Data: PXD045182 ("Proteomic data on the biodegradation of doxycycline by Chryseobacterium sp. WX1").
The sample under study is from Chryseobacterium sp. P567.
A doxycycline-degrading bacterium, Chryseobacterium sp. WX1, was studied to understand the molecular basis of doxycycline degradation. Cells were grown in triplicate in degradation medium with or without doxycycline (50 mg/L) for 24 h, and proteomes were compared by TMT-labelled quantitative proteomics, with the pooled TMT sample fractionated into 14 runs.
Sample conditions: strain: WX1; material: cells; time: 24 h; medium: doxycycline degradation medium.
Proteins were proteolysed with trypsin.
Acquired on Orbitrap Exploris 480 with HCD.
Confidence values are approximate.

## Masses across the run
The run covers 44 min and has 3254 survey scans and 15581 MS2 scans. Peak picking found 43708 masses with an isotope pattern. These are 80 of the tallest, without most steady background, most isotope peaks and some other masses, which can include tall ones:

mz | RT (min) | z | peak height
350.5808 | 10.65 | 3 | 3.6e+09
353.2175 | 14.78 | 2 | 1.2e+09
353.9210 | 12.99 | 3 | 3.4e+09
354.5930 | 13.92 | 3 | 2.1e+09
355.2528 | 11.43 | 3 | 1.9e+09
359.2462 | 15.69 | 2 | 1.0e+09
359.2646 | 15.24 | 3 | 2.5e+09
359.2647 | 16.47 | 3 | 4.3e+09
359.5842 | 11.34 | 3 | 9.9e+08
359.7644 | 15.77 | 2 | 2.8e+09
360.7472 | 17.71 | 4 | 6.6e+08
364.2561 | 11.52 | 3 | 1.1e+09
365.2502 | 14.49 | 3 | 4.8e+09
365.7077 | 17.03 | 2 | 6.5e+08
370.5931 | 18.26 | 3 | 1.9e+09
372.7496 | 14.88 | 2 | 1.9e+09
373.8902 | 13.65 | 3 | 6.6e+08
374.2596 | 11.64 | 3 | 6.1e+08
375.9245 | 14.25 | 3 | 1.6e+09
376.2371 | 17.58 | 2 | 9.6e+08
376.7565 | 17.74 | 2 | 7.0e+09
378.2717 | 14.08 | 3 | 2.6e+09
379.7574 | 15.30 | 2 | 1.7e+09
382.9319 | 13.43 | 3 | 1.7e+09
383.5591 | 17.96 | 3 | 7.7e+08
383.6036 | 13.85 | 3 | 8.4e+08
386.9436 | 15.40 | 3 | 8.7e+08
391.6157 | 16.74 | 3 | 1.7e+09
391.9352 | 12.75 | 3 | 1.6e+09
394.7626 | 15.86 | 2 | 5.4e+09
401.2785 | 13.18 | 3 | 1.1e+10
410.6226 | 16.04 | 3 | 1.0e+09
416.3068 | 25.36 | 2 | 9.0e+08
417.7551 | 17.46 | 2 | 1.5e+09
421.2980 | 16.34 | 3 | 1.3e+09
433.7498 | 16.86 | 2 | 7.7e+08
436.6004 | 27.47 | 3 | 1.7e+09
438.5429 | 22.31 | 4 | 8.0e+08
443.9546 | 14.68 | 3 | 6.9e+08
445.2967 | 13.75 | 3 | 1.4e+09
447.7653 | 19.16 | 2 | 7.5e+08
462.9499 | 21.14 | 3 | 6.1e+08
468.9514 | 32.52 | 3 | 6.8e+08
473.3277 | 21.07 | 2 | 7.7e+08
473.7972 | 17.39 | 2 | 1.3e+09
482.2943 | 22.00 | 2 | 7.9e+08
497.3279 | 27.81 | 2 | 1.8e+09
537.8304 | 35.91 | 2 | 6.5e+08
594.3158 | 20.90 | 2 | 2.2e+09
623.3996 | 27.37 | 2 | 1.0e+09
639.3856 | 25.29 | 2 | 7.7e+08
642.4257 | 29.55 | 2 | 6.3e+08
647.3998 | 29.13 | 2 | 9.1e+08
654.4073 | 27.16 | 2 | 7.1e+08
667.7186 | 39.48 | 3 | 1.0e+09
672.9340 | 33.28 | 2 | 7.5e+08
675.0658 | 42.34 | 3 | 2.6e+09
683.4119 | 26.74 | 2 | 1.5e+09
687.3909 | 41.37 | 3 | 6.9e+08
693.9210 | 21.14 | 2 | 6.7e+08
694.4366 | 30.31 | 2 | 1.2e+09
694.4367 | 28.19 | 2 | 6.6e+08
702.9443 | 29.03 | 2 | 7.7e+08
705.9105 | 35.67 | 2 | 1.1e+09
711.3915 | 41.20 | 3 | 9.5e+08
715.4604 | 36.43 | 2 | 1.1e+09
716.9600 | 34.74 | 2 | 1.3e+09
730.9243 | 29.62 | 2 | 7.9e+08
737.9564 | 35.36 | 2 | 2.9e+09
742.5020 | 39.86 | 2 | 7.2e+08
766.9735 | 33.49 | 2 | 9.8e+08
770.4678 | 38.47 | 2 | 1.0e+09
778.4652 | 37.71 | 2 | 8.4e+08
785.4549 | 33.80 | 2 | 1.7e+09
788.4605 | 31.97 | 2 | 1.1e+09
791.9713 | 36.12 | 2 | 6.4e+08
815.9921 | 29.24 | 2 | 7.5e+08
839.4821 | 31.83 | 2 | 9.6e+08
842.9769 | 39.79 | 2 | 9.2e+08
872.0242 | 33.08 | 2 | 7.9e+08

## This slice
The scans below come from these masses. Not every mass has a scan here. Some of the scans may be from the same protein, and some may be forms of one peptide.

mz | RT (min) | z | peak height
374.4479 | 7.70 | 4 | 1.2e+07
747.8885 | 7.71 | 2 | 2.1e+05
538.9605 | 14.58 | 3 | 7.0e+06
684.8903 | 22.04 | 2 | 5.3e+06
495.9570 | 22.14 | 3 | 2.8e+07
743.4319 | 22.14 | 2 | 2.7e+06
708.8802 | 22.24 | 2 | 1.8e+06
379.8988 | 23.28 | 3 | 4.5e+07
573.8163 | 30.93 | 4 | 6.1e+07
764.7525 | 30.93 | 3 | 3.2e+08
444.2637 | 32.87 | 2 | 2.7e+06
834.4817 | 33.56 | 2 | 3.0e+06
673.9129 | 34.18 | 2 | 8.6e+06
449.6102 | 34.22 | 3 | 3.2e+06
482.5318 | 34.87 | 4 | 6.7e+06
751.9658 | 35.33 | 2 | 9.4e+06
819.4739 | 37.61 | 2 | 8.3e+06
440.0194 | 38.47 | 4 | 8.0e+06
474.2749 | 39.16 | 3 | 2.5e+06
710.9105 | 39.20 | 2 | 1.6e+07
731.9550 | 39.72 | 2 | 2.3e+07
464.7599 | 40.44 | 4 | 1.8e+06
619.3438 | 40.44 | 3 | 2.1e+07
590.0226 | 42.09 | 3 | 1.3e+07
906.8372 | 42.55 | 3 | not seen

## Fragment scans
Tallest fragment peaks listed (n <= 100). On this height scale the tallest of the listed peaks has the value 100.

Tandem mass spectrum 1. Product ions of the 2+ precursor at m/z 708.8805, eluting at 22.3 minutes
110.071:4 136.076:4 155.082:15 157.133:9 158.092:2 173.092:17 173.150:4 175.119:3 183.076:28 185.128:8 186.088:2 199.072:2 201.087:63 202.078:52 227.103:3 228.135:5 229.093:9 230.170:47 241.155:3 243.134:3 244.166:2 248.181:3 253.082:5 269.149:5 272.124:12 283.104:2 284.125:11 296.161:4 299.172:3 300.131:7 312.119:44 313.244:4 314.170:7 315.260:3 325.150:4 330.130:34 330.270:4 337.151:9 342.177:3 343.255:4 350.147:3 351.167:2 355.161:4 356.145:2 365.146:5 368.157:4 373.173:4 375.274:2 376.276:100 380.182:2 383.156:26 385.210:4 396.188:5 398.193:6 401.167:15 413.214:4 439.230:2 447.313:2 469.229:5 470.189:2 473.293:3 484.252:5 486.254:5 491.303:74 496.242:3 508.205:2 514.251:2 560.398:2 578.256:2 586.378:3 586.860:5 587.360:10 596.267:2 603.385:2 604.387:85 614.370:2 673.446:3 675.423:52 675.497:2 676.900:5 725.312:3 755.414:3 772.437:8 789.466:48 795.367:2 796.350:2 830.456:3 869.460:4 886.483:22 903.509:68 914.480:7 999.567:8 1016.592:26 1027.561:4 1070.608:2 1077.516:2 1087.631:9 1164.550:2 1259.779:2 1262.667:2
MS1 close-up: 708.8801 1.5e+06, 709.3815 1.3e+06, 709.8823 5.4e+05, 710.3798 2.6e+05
Matches:
#1 EAEALNNALDK[+229.1629] | 0.99
Peak identities:
int. AL-CO 157.133
int. NA-CO 158.092
a2 173.092
b2-H2O 183.076
int. AL 185.128
int. NA 186.088
b2 201.087
int. LN 228.135
int. NN 229.093
tag ion 230.170
int. AEA 272.124
int. EAL-H2O 296.161
int. ALN 299.172
int. NNA 300.131
b3-H2O 312.119
int. EAL 314.170
b3 330.130
int. LNN 342.177
a4 373.173
y1 376.276
b4-H2O 383.156
int. AEAL 385.210
b4 401.167
int. ALNN 413.214
y2-H2O 473.293
a5 486.254
y2 491.303
b5-H2O 496.242
b5 514.251
y3-H2O 586.378
y3-NH3 587.360
y3 604.387
y4 675.423
b7-NH3 725.312
y5-NH3 772.437
y5 789.466
b8-H2O 795.367
b8-NH3 796.350
y6-NH3 886.483
y6 903.509
y7-NH3 999.567
y7 1016.592
y8-NH3 1070.608
y8 1087.631

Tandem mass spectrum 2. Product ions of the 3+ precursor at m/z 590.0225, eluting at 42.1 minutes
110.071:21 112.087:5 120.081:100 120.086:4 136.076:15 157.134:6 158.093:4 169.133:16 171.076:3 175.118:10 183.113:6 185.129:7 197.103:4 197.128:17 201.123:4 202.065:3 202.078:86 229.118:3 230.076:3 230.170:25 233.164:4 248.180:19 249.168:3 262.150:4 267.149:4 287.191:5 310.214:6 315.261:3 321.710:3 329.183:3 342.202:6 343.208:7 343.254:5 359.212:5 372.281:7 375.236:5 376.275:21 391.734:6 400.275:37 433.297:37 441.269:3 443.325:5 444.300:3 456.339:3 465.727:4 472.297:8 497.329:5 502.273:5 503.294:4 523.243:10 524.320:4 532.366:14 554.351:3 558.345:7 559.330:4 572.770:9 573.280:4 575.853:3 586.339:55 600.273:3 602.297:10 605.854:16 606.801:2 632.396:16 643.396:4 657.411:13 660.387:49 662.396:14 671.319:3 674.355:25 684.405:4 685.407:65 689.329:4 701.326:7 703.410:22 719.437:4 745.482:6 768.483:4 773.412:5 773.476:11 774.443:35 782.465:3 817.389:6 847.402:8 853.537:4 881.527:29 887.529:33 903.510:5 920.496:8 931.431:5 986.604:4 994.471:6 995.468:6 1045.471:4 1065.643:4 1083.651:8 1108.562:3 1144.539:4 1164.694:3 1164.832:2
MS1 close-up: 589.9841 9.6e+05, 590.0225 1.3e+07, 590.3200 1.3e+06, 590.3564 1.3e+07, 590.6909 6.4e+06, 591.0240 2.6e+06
Matches:
#1 [+229.1629]-ELNVPVIALSQLSR | 0.99
Peak identities:
imm(R-NH3) 112.087
y1-NH3 158.093
y1 175.118
tag ion 230.170
y2 262.150
int. PVI 310.214
int. LSQ 329.183
b1 359.212
y3 375.236
a2 444.300
b2 472.297
y4 503.294
a3 558.345
b3 586.339
a4 657.411
b4 685.407
y6 703.410
y7 774.443
b5 782.465
a6 853.537
b6 881.527
y8 887.529
y9 986.604
b8 1065.643
y10 1083.651

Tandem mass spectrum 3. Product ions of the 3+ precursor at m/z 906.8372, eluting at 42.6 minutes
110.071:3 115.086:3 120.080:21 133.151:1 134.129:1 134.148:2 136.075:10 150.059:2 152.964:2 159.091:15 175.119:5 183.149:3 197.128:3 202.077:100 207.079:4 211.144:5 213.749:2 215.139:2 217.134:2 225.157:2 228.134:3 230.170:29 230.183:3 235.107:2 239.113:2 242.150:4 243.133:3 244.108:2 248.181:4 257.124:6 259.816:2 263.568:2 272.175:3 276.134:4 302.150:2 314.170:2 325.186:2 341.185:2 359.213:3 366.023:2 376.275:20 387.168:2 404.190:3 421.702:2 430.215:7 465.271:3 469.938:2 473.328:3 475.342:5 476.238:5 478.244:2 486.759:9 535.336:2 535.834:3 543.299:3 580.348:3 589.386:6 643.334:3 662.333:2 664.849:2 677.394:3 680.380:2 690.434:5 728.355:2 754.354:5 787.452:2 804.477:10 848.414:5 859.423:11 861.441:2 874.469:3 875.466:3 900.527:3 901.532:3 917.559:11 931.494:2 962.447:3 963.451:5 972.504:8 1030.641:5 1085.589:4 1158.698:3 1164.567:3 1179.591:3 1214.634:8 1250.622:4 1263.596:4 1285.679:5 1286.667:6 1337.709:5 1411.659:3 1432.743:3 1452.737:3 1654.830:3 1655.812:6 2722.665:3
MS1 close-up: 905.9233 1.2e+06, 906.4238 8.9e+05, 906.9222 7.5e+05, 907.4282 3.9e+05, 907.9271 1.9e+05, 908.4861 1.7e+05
Matches:
#1 [+229.1629]-TNWNNILEAFQQIINTNVK[+229.1629] | 0.99
Peak identities:
imm(F) 120.080
imm(W) 159.091
tag ion 230.170
int. LEA 314.170
y1 376.275
int. FQQ 404.190
y2 475.342
y3 589.386
y4 690.434
b4-NH3 728.355
y5-NH3 787.452
y5 804.477
b5 859.423
y6-NH3 900.527
y6-NH3 isotope 901.532
y6 917.559
b6 972.504
y7 1030.641
b7 1085.589
y8 1158.698
b8 1214.634
b9 1285.679
b10 1432.743

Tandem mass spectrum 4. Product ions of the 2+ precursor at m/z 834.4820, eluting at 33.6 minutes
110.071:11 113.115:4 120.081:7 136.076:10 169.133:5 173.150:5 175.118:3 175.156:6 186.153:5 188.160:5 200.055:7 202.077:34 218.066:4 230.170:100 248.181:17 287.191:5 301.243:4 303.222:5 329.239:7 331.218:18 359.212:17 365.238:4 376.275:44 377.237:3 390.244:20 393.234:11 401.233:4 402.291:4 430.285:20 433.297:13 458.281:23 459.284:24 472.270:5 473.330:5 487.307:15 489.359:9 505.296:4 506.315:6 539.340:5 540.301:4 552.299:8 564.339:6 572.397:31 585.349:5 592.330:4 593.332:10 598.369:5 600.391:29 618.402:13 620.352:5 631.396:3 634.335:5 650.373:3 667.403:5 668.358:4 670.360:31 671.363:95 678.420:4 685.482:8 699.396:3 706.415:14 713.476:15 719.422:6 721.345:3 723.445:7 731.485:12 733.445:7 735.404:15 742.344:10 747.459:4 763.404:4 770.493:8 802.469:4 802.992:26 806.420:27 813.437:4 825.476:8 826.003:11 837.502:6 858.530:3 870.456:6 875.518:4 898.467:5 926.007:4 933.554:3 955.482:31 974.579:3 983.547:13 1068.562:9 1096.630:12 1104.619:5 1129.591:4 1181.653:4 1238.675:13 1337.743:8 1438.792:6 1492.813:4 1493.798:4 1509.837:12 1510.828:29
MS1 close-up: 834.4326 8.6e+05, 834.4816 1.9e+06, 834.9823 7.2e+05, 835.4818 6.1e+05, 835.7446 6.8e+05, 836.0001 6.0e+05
Matches:
#1 [+229.1629]-TVGLIGYGNMGK[+229.1629] | 0.99
Peak identities:
imm(Y) 136.076
tag ion 230.170
a1 303.222
b1 331.218
y1 376.275
a2 402.291
b2 430.285
y2 433.297
b3 487.307
y3 564.339
a4 572.397
b4 600.391
a5 685.482
b5 713.476
y5 735.404
b6 770.493
p-H2O++ 825.476
y6 898.467
b7 933.554
y7 955.482
y8 1068.562
b9 1104.619
y9 1181.653
y10 1238.675
y11 1337.743

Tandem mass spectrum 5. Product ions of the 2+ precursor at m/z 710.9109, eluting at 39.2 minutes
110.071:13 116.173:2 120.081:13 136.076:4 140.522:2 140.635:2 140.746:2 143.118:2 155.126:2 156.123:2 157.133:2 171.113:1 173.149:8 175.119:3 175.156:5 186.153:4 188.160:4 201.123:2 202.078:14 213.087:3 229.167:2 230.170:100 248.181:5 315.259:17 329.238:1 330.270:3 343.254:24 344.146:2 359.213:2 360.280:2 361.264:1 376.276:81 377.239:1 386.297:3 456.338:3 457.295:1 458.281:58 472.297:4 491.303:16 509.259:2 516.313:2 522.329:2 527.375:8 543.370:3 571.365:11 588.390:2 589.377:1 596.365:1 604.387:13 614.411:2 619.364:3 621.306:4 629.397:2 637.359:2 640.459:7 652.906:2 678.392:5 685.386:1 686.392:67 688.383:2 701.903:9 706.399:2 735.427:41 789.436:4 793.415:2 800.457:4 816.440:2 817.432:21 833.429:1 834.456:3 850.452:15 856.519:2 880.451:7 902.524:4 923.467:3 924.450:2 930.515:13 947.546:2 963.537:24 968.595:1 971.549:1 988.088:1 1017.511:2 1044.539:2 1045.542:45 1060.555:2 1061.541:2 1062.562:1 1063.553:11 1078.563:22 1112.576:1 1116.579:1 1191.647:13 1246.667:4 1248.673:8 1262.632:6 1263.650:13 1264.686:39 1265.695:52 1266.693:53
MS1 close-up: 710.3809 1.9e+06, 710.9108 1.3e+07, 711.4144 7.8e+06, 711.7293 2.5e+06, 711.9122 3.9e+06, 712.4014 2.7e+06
Matches:
#1 [+229.1629]-LDLDMLDK[+229.1629] | 0.99
Peak identities:
tag ion 230.170
a1 315.259
b1 343.254
int. DLD 344.146
y4-H2O++ 359.213
y1 376.276
b2 458.281
y2 491.303
a3 543.370
b3 571.365
y3 604.387
b4 686.392
p-H2O++ 701.903
y4 735.427
a5 789.436
b5 817.432
y5-NH3 833.429
y5 850.452
a6 902.524
b6 930.515
y6 963.537
b7 1045.542
y7-H2O 1060.555
y7-NH3 1061.541
y7 1078.563

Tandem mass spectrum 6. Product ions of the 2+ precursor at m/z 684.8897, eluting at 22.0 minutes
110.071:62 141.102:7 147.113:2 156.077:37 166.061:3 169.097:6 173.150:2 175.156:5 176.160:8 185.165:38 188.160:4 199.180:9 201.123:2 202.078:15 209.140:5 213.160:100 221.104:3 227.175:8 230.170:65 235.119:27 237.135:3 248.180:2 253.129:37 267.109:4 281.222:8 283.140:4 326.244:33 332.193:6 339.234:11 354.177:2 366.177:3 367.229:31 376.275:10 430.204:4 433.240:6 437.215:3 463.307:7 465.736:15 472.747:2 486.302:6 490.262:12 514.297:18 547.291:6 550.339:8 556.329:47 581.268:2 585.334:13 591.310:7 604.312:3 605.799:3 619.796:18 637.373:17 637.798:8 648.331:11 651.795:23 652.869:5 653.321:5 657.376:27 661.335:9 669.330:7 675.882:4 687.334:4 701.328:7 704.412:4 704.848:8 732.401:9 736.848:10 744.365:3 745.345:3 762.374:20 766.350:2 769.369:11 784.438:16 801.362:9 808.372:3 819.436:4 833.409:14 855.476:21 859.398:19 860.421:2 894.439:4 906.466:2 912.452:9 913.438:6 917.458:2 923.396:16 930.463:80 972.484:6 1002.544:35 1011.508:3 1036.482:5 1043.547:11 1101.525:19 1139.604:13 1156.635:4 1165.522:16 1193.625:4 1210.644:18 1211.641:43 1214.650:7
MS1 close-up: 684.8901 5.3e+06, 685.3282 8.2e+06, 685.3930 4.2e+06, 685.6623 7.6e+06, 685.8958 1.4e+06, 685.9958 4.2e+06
Matches:
#1 [+229.1629]-HFAFSSSK[+229.1629] | 0.99
Peak identities:
imm(H) 110.071
tag ion 230.170
a1 339.234
b1 367.229
y1 376.275
y2 463.307
a2 486.302
b2 514.297
y3 550.339
b3 585.334
y4 637.373
p-H2O++ 675.882
a4 704.412
b4 732.401
y5 784.438
b5 819.436
y6 855.476
b6 906.466
y7 1002.544

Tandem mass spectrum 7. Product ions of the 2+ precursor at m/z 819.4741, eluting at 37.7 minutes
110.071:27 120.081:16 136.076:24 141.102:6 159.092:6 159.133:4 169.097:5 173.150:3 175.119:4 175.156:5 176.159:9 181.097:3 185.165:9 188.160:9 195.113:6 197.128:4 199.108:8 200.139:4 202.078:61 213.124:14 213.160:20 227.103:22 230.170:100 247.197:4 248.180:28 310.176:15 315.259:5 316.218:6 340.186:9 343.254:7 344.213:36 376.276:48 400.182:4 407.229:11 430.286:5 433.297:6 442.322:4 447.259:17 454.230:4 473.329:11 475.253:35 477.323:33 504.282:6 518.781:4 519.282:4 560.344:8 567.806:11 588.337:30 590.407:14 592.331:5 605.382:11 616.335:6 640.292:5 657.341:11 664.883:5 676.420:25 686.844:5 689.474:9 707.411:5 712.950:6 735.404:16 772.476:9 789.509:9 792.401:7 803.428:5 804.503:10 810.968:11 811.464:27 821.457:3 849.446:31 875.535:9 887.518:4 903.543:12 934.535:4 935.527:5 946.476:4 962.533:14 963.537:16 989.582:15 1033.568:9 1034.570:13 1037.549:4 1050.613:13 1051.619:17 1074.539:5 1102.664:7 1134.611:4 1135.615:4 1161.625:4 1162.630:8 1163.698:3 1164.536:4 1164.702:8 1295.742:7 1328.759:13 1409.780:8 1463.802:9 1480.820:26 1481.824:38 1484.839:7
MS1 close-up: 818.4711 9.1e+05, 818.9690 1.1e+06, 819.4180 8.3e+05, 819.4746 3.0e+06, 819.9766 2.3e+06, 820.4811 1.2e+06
Matches:
#1 [+229.1629]-NMLFNIAQTK[+229.1629] | 0.99
Peak identities:
imm(F) 120.081
tag ion 230.170
a1 316.218
b1 344.213
y1 376.276
a2 447.259
b2 475.253
y2 477.323
a3 560.344
b3 588.337
y3 605.382
y4 676.420
a4 707.411
b4 735.404
y5-NH3 772.476
y5 789.509
p-NH3++ 810.968
a5 821.457
b5 849.446
y6 903.543
a6 934.535
b6 962.533
b6 isotope 963.537
b7 1033.568
y7 1050.613
b8 1161.625
y8 1163.698

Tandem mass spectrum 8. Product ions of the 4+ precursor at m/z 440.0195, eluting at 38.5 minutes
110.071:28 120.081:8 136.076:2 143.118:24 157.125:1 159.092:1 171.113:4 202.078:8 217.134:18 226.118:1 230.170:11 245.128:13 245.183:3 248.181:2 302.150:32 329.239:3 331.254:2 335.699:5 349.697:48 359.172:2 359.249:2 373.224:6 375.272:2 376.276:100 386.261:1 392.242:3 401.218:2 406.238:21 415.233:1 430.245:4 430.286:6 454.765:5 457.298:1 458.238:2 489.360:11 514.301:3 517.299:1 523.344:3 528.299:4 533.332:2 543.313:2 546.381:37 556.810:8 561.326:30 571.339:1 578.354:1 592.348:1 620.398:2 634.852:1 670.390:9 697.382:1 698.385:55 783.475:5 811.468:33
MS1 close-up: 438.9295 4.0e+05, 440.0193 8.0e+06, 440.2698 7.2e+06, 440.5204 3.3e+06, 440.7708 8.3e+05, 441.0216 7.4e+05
Matches:
#1 [+229.1629]-VTMHIPFGVGLK[+229.1629] | 0.99
Peak identities:
imm(H) 110.071
imm(F) 120.081
int. GL-CO 143.118
int. GL 171.113
int. PF-CO 217.134
tag ion 230.170
int. PF 245.128
y2++ 245.183
int. PFG 302.150
b1 329.239
b4++ 349.697
y1-NH3 359.249
y1 376.276
int. PFGV 401.218
b5++ 406.238
int. IPFG 415.233
b2 430.286
b6++ 454.765
int. PFGVG 458.238
y2 489.360
b7++ 528.299
a3 533.332
b3-H2O 543.313
y3 546.381
b8++ 556.810
b3 561.326
b10++ 634.852
a4 670.390
b4 698.385
a5 783.475
b5 811.468

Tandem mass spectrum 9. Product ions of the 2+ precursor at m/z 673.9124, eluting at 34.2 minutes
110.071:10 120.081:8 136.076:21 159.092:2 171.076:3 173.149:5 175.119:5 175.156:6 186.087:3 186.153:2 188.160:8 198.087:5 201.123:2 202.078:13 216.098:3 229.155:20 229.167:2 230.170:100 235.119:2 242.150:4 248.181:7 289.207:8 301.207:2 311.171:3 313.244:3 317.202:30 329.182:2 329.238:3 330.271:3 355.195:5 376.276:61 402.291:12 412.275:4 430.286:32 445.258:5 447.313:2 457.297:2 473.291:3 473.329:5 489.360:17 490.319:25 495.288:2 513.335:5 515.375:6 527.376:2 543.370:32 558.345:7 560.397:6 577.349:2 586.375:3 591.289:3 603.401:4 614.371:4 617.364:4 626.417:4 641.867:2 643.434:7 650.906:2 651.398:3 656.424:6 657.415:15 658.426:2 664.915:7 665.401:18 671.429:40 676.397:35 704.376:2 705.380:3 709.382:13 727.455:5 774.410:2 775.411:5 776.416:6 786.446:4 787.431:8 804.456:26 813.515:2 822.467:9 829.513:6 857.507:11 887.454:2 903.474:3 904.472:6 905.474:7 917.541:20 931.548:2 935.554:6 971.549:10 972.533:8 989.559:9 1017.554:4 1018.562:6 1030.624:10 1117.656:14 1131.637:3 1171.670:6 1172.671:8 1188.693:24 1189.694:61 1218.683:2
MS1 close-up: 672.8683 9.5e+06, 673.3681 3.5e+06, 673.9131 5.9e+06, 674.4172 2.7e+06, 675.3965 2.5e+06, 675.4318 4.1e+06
Matches:
#1 [+229.1629]-SLLQWNK[+229.1629] | 0.95
Peak identities:
imm(W) 159.092
tag ion 230.170
int. LQ 242.150
a1 289.207
b1 317.202
y1 376.276
a2 402.291
b2-H2O 412.275
b2 430.286
y2-NH3 473.291
y2 490.319
a3 515.375
b3 543.370
a4 643.434
p-NH3++ 665.401
b4 671.429
y3 676.397
y4-H2O 786.446
y4-NH3 787.431
y4 804.456
a5 829.513
b5 857.507
y5 917.541
b6 971.549
y6 1030.624

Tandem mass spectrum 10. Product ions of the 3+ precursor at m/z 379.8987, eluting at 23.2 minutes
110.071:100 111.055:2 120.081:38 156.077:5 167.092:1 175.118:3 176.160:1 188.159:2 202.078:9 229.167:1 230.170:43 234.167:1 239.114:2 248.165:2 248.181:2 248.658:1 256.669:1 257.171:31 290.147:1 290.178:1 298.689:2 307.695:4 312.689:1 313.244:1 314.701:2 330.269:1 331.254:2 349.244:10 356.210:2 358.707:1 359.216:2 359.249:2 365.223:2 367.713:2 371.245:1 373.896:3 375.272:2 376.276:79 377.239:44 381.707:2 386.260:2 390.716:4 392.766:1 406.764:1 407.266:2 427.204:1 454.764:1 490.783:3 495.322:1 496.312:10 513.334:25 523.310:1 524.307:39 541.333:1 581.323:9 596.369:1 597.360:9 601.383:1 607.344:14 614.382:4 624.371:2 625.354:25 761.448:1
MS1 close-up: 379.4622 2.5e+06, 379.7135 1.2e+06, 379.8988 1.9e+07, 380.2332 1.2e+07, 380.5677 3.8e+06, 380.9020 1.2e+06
Matches: unidentified

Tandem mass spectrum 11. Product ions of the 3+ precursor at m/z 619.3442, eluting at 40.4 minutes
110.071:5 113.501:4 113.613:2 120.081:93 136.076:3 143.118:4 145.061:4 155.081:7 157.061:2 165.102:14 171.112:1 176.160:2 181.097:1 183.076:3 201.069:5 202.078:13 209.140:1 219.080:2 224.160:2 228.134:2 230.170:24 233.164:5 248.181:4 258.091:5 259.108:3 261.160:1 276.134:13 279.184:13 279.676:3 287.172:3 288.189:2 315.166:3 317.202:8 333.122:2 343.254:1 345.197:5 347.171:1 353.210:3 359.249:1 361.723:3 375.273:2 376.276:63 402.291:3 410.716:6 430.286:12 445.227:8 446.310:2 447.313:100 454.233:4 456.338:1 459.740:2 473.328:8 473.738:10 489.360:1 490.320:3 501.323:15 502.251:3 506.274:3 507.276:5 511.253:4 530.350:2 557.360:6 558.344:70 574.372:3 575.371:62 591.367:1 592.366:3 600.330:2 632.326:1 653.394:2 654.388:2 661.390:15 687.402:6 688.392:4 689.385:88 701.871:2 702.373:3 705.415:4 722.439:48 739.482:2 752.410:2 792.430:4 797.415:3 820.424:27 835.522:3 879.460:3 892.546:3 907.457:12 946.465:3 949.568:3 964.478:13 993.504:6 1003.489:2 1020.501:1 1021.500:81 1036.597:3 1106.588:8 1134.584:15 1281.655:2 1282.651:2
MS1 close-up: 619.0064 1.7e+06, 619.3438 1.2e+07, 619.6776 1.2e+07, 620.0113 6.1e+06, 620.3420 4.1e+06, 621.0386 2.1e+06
Matches:
#1 [+229.1629]-SIAGMMSGGLFQAK[+229.1629] | 0.99
Peak identities:
imm(F) 120.081
int. GL-CO 143.118
int. SG 145.061
int. GL 171.112
int. MS-H2O 201.069
int. MS 219.080
y2++ 224.160
int. GGL 228.134
tag ion 230.170
int. LF-CO 233.164
int. LF 261.160
int. FQ 276.134
y3-NH3++ 279.676
y3++ 288.189
int. SGGL 315.166
b1 317.202
int. MSGG 333.122
int. FQA 347.171
y4-NH3++ 353.210
y1-NH3 359.249
y4++ 361.723
y1 376.276
a2 402.291
b2 430.286
y2 447.313
a3 473.328
b3 501.323
a4 530.350
y3-H2O 557.360
b4 558.344
y3 575.371
a5 661.390
b5 689.385
y4-NH3 705.415
y4 722.439
a6 792.430
b6 820.424
y5 835.522
a7 879.460
y6 892.546
b7 907.457
b8-H2O 946.465
y7 949.568
b8 964.478
a9 993.504
b9-H2O 1003.489
b9 1021.500
y8 1036.597
a10 1106.588
b10 1134.584
b11 1281.655
b11 isotope 1282.651

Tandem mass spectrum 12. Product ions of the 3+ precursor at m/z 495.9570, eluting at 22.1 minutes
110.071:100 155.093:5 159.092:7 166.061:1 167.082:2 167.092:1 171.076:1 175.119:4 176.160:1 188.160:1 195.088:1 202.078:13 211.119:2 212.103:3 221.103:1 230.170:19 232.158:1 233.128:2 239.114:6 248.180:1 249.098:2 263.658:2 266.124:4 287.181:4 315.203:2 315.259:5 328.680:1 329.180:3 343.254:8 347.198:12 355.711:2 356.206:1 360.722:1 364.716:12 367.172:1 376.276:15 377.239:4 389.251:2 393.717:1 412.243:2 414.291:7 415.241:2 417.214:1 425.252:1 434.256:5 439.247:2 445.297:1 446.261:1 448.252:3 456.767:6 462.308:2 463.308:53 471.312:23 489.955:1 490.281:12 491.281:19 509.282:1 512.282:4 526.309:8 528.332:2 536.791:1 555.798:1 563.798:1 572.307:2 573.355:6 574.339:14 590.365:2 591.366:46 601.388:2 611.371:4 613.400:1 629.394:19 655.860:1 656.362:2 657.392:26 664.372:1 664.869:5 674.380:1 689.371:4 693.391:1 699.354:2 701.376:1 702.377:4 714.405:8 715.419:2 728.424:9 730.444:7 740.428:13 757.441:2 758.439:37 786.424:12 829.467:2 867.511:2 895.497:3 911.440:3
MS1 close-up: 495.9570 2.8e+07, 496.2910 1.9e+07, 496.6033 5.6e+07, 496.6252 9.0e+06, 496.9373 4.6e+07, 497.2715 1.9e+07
Matches:
#1 [+229.1629]-IAGWTHQSK[+229.1629] | 0.99
Peak identities:
imm(H) 110.071
imm(W) 159.092
int. TH-CO 211.119
int. TH-H2O 221.103
tag ion 230.170
y2++ 232.158
int. TH 239.114
int. HQ 266.124
y3-H2O++ 287.181
a1 315.259
b1 343.254
y4-H2O++ 355.711
y4-NH3++ 356.206
y4++ 364.716
int. THQ 367.172
y1 376.276
b2 414.291
y5++ 415.241
b6-H2O++ 439.247
y2-H2O 445.297
b6++ 448.252
y2 463.308
b3 471.312
p-H2O+++ 489.955
p-NH3+++ 490.281
b7++ 512.282
y7++ 536.791
b8++ 555.798
y8-NH3++ 563.798
y8++ 572.307
y3-H2O 573.355
y3-NH3 574.339
y3 591.366
a4 629.394
b4 657.392
y4 728.424
a5 730.444
b5-H2O 740.428
b5 758.439
y5 829.467
b6 895.497

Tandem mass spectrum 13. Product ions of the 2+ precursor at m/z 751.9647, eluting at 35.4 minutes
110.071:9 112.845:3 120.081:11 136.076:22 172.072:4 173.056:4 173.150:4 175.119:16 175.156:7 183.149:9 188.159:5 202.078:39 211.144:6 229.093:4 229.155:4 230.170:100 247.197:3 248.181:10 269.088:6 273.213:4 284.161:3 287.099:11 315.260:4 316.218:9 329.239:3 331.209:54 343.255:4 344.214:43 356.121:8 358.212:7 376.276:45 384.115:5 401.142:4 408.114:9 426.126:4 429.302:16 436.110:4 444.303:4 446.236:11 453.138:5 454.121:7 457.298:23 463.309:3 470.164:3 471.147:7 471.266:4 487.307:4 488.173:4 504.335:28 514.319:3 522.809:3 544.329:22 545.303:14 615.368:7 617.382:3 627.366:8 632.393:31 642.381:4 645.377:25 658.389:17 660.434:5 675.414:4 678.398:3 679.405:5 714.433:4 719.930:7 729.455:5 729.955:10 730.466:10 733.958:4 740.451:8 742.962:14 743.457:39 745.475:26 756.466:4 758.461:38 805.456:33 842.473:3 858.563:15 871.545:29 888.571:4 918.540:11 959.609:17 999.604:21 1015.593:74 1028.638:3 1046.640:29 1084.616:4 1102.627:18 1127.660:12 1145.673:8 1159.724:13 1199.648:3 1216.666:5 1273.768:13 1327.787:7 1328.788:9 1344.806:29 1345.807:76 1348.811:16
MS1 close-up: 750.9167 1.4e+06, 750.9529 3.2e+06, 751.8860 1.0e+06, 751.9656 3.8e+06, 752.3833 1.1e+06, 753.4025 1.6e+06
Matches:
#1 [+229.1629]-NLSTLLQQK[+229.1629] | 0.90
Peak identities:
tag ion 230.170
a1 316.218
b1 344.214
y1 376.276
a2 429.302
b2 457.298
y2-NH3 487.307
y2 504.335
b3 544.329
y3-NH3 615.368
a4 617.382
b4-H2O 627.366
y3 632.393
b4 645.377
a5 730.466
b5-H2O 740.451
p-H2O++ 742.962
p-NH3++ 743.457
y4 745.475
b5 758.461
y5 858.563
b6 871.545
y6 959.609
b7 999.604
y7-H2O 1028.638
y7 1046.640
b8 1127.660
y8 1159.724

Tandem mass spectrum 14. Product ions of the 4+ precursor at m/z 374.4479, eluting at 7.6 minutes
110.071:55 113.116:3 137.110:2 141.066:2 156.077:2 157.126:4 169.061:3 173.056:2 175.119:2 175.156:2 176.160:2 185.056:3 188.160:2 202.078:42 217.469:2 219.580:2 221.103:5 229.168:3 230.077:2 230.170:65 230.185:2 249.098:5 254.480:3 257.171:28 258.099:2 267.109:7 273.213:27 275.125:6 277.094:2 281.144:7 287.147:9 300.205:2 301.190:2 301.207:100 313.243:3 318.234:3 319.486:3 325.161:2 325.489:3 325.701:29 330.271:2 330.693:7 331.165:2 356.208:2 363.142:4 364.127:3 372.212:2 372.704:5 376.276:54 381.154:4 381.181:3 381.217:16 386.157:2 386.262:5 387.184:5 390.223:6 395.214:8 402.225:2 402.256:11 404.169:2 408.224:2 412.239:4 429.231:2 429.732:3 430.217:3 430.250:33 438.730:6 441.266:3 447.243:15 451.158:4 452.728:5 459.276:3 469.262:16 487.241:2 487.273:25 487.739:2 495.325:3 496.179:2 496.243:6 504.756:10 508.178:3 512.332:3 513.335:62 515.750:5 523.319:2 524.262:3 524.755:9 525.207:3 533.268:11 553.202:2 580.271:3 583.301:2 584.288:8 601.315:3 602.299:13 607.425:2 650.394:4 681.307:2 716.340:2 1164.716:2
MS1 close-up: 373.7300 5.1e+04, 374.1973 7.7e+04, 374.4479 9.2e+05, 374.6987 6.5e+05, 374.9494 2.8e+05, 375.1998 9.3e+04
Matches:
#1 [+229.1629]-AEGDNEHHK[+229.1629] | 0.99
Peak identities:
imm(H) 110.071
int. GD 173.056
y3+++ 217.469
int. DN 230.077
tag ion 230.170
int. EH-H2O 249.098
y2++ 257.171
int. EH 267.109
a1 273.213
int. HH 275.125
b1 301.207
y3++ 325.701
int. NEH-H2O 363.142
y1 376.276
int. NEH 381.154
y4-H2O++ 381.217
int. EHH-H2O 386.157
y4++ 390.223
a2 402.256
int. EHH 404.169
b2-H2O 412.239
b2 430.250
y5-NH3++ 438.730
y5++ 447.243
a3 459.276
b3-H2O 469.262
b3 487.273
y2-H2O 495.325
int. DNEH 496.179
y6-NH3++ 496.243
y6++ 504.756
y2 513.335
y7-H2O++ 524.262
y7-NH3++ 524.755
y7++ 533.268
b4-H2O 584.288
b4 602.299
y3 650.394
b5 716.340

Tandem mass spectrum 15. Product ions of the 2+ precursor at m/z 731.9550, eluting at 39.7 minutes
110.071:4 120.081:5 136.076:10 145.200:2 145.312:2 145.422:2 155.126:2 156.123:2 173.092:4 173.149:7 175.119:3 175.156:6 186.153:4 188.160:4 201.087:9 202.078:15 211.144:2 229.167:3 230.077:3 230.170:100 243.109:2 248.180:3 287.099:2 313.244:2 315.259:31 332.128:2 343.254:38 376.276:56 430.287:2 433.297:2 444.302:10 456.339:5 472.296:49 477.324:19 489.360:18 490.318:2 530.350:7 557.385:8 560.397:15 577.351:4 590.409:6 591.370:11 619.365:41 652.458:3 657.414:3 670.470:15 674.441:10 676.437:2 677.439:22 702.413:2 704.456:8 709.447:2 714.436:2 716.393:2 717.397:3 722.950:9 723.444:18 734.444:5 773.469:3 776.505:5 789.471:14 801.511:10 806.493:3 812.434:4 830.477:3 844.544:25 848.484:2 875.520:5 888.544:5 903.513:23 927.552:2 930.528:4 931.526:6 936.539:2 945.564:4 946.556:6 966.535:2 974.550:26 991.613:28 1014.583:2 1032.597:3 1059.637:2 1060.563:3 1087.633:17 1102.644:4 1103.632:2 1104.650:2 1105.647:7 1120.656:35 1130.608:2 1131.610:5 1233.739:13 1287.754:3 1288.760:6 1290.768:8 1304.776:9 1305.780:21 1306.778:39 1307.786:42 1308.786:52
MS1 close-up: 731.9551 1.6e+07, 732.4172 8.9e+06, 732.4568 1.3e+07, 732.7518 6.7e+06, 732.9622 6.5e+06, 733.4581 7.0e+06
Matches:
#1 [+229.1629]-IEFLGNALK[+229.1629] | 0.99
Peak identities:
imm(F) 120.081
tag ion 230.170
int. GNA 243.109
a1 315.259
b1 343.254
y1 376.276
a2 444.302
b2 472.296
y2 489.360
y3 560.397
a3 591.370
b3 619.365
y4-NH3 657.414
y4 674.441
b4-H2O 714.436
p-H2O++ 722.950
p-NH3++ 723.444
b5 789.471
y6 844.544
a6 875.520
b6 903.513
a7 946.556
b7 974.550
y7 991.613
a8 1059.637
b8 1087.633
y8-H2O 1102.644
y8-NH3 1103.632
y8 1120.656

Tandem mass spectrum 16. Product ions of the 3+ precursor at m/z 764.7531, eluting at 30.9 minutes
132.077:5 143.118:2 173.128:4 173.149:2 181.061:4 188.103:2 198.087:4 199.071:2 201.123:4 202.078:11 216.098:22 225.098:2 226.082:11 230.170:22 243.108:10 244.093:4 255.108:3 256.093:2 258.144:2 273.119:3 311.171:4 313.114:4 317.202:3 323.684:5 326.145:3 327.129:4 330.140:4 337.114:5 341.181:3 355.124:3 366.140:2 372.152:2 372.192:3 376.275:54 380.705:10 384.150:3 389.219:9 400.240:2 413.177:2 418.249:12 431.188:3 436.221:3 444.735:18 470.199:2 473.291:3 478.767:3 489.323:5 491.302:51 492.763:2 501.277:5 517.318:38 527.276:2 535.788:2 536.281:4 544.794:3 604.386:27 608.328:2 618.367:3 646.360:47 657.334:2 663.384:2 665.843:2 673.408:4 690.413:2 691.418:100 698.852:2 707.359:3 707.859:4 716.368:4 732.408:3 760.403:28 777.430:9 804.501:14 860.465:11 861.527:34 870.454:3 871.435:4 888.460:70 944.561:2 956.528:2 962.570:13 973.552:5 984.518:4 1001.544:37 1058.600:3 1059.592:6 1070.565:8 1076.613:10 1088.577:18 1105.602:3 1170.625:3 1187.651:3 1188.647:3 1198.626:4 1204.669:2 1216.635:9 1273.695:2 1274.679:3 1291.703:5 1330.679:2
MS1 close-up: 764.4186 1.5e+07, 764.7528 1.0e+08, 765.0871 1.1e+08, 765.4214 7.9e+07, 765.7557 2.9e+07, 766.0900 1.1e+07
Matches:
#1 [+229.1629]-STVENQLSQNTGISIDK[+229.1629] | 0.99
Peak identities:
int. TV-CO 173.128
int. SQ-CO 188.103
int. SQ-H2O 198.087
int. TV 201.123
int. SQ 216.098
int. EN-H2O 226.082
tag ion 230.170
int. NQ 243.108
int. EN 244.093
int. NTG-H2O 255.108
int. GIS 258.144
int. NTG 273.119
b1 317.202
int. SQN 330.140
int. ENQ 372.152
y1 376.275
b2-H2O 400.240
b2 418.249
int. SQNT 431.188
y2-H2O 473.291
a3 489.323
y2 491.302
b3 517.318
y3 604.386
a4 618.367
b4 646.360
y4-H2O 673.408
y4 691.418
a5 732.408
b5 760.403
y5 804.501
a6 860.465
y6 861.527
b6-H2O 870.454
b6-NH3 871.435
b6 888.460
y7-H2O 944.561
y7 962.570
a7 973.552
b7-NH3 984.518
b7 1001.544
y8-H2O 1058.600
y8-NH3 1059.592
b8-H2O 1070.565
y8 1076.613
b8 1088.577
y9-NH3 1187.651
a9 1188.647
b9-H2O 1198.626
y9 1204.669
b9 1216.635
y10-H2O 1273.695
y10-NH3 1274.679
y10 1291.703
b10 1330.679

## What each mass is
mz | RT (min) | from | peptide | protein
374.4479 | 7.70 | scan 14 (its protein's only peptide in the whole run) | [+229.1629]-AEGDNEHHK[+229.1629] | hisB (rests on one peptide)
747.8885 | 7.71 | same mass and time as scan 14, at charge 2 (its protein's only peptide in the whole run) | [+229.1629]-AEGDNEHHK[+229.1629] | hisB (rests on one peptide)
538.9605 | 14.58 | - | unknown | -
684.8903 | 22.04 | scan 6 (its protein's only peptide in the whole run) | [+229.1629]-HFAFSSSK[+229.1629] | Glyoxalase (A0A0N0IV15) (rests on one peptide)
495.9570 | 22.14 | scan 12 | [+229.1629]-IAGWTHQSK[+229.1629] | Hydroxyacid dehydrogenase (A0A411DNW7)
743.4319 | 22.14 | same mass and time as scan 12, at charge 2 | [+229.1629]-IAGWTHQSK[+229.1629] | Hydroxyacid dehydrogenase (A0A411DNW7)
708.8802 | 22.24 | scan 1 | EAEALNNALDK[+229.1629] | DUF937 domain-containing protein (A0A411DI01)
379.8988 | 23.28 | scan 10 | unknown | -
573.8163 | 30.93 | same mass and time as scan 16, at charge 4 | [+229.1629]-STVENQLSQNTGISIDK[+229.1629] | DUF937 domain-containing protein (A0A411DI01)
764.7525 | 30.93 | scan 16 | [+229.1629]-STVENQLSQNTGISIDK[+229.1629] | DUF937 domain-containing protein (A0A411DI01)
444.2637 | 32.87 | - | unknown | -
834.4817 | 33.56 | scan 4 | [+229.1629]-TVGLIGYGNMGK[+229.1629] | Hydroxyacid dehydrogenase (A0A411DNW7)
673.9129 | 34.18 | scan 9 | [+229.1629]-SLLQWNK[+229.1629] | PD-(D/E)XK nuclease family protein (A0A411DTF2)
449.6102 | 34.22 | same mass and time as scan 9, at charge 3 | [+229.1629]-SLLQWNK[+229.1629] | PD-(D/E)XK nuclease family protein (A0A411DTF2)
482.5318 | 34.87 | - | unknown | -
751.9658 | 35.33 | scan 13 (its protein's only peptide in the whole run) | [+229.1629]-NLSTLLQQK[+229.1629] | MoxR-vWA-beta-propeller ternary system domain-containing protein (A0A411DPS4) (rests on one peptide)
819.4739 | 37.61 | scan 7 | [+229.1629]-NMLFNIAQTK[+229.1629] | YjgP/YjgQ family permease (A0A1Z3VZY5)
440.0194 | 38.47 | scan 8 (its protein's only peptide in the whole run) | [+229.1629]-VTMHIPFGVGLK[+229.1629] | DUF6089 domain-containing protein (A0A411DNQ2) (rests on one peptide)
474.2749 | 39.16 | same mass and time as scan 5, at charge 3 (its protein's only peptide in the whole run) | [+229.1629]-LDLDMLDK[+229.1629] | Non-homologous end joining protein Ku (A0A411DI13) (rests on one peptide)
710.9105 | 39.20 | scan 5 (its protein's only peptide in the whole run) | [+229.1629]-LDLDMLDK[+229.1629] | Non-homologous end joining protein Ku (A0A411DI13) (rests on one peptide)
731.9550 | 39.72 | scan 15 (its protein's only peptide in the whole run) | [+229.1629]-IEFLGNALK[+229.1629] | ribonucleoside-diphosphate reductase (A0A5R9PML1) (rests on one peptide)
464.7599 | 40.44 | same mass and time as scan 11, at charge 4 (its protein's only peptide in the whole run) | [+229.1629]-SIAGMMSGGLFQAK[+229.1629] | AIM24 family protein (A0A411DMK6) (rests on one peptide)
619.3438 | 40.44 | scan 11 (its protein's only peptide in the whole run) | [+229.1629]-SIAGMMSGGLFQAK[+229.1629] | AIM24 family protein (A0A411DMK6) (rests on one peptide)
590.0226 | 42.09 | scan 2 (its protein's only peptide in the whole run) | [+229.1629]-ELNVPVIALSQLSR | Replicative DNA helicase (A0A0N1KU33) (rests on one peptide)
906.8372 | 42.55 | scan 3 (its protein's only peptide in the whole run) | [+229.1629]-TNWNNILEAFQQIINTNVK[+229.1629] | Uncharacterized protein (A0A3G5YWW8) (rests on one peptide)

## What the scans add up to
- Scans 1 and 16: 2 peptides of DUF937 domain-containing protein (EU348_02055, A0A411DI01, Chryseobacterium indologenes). These scans cover residues 54-64 and 97-113 of its 218 residues.
- Scans 4 and 12: 2 peptides of Hydroxyacid dehydrogenase (EU348_13105, A0A411DNW7, Chryseobacterium indologenes). These scans cover residues 141-152 and 285-293 of its 309 residues.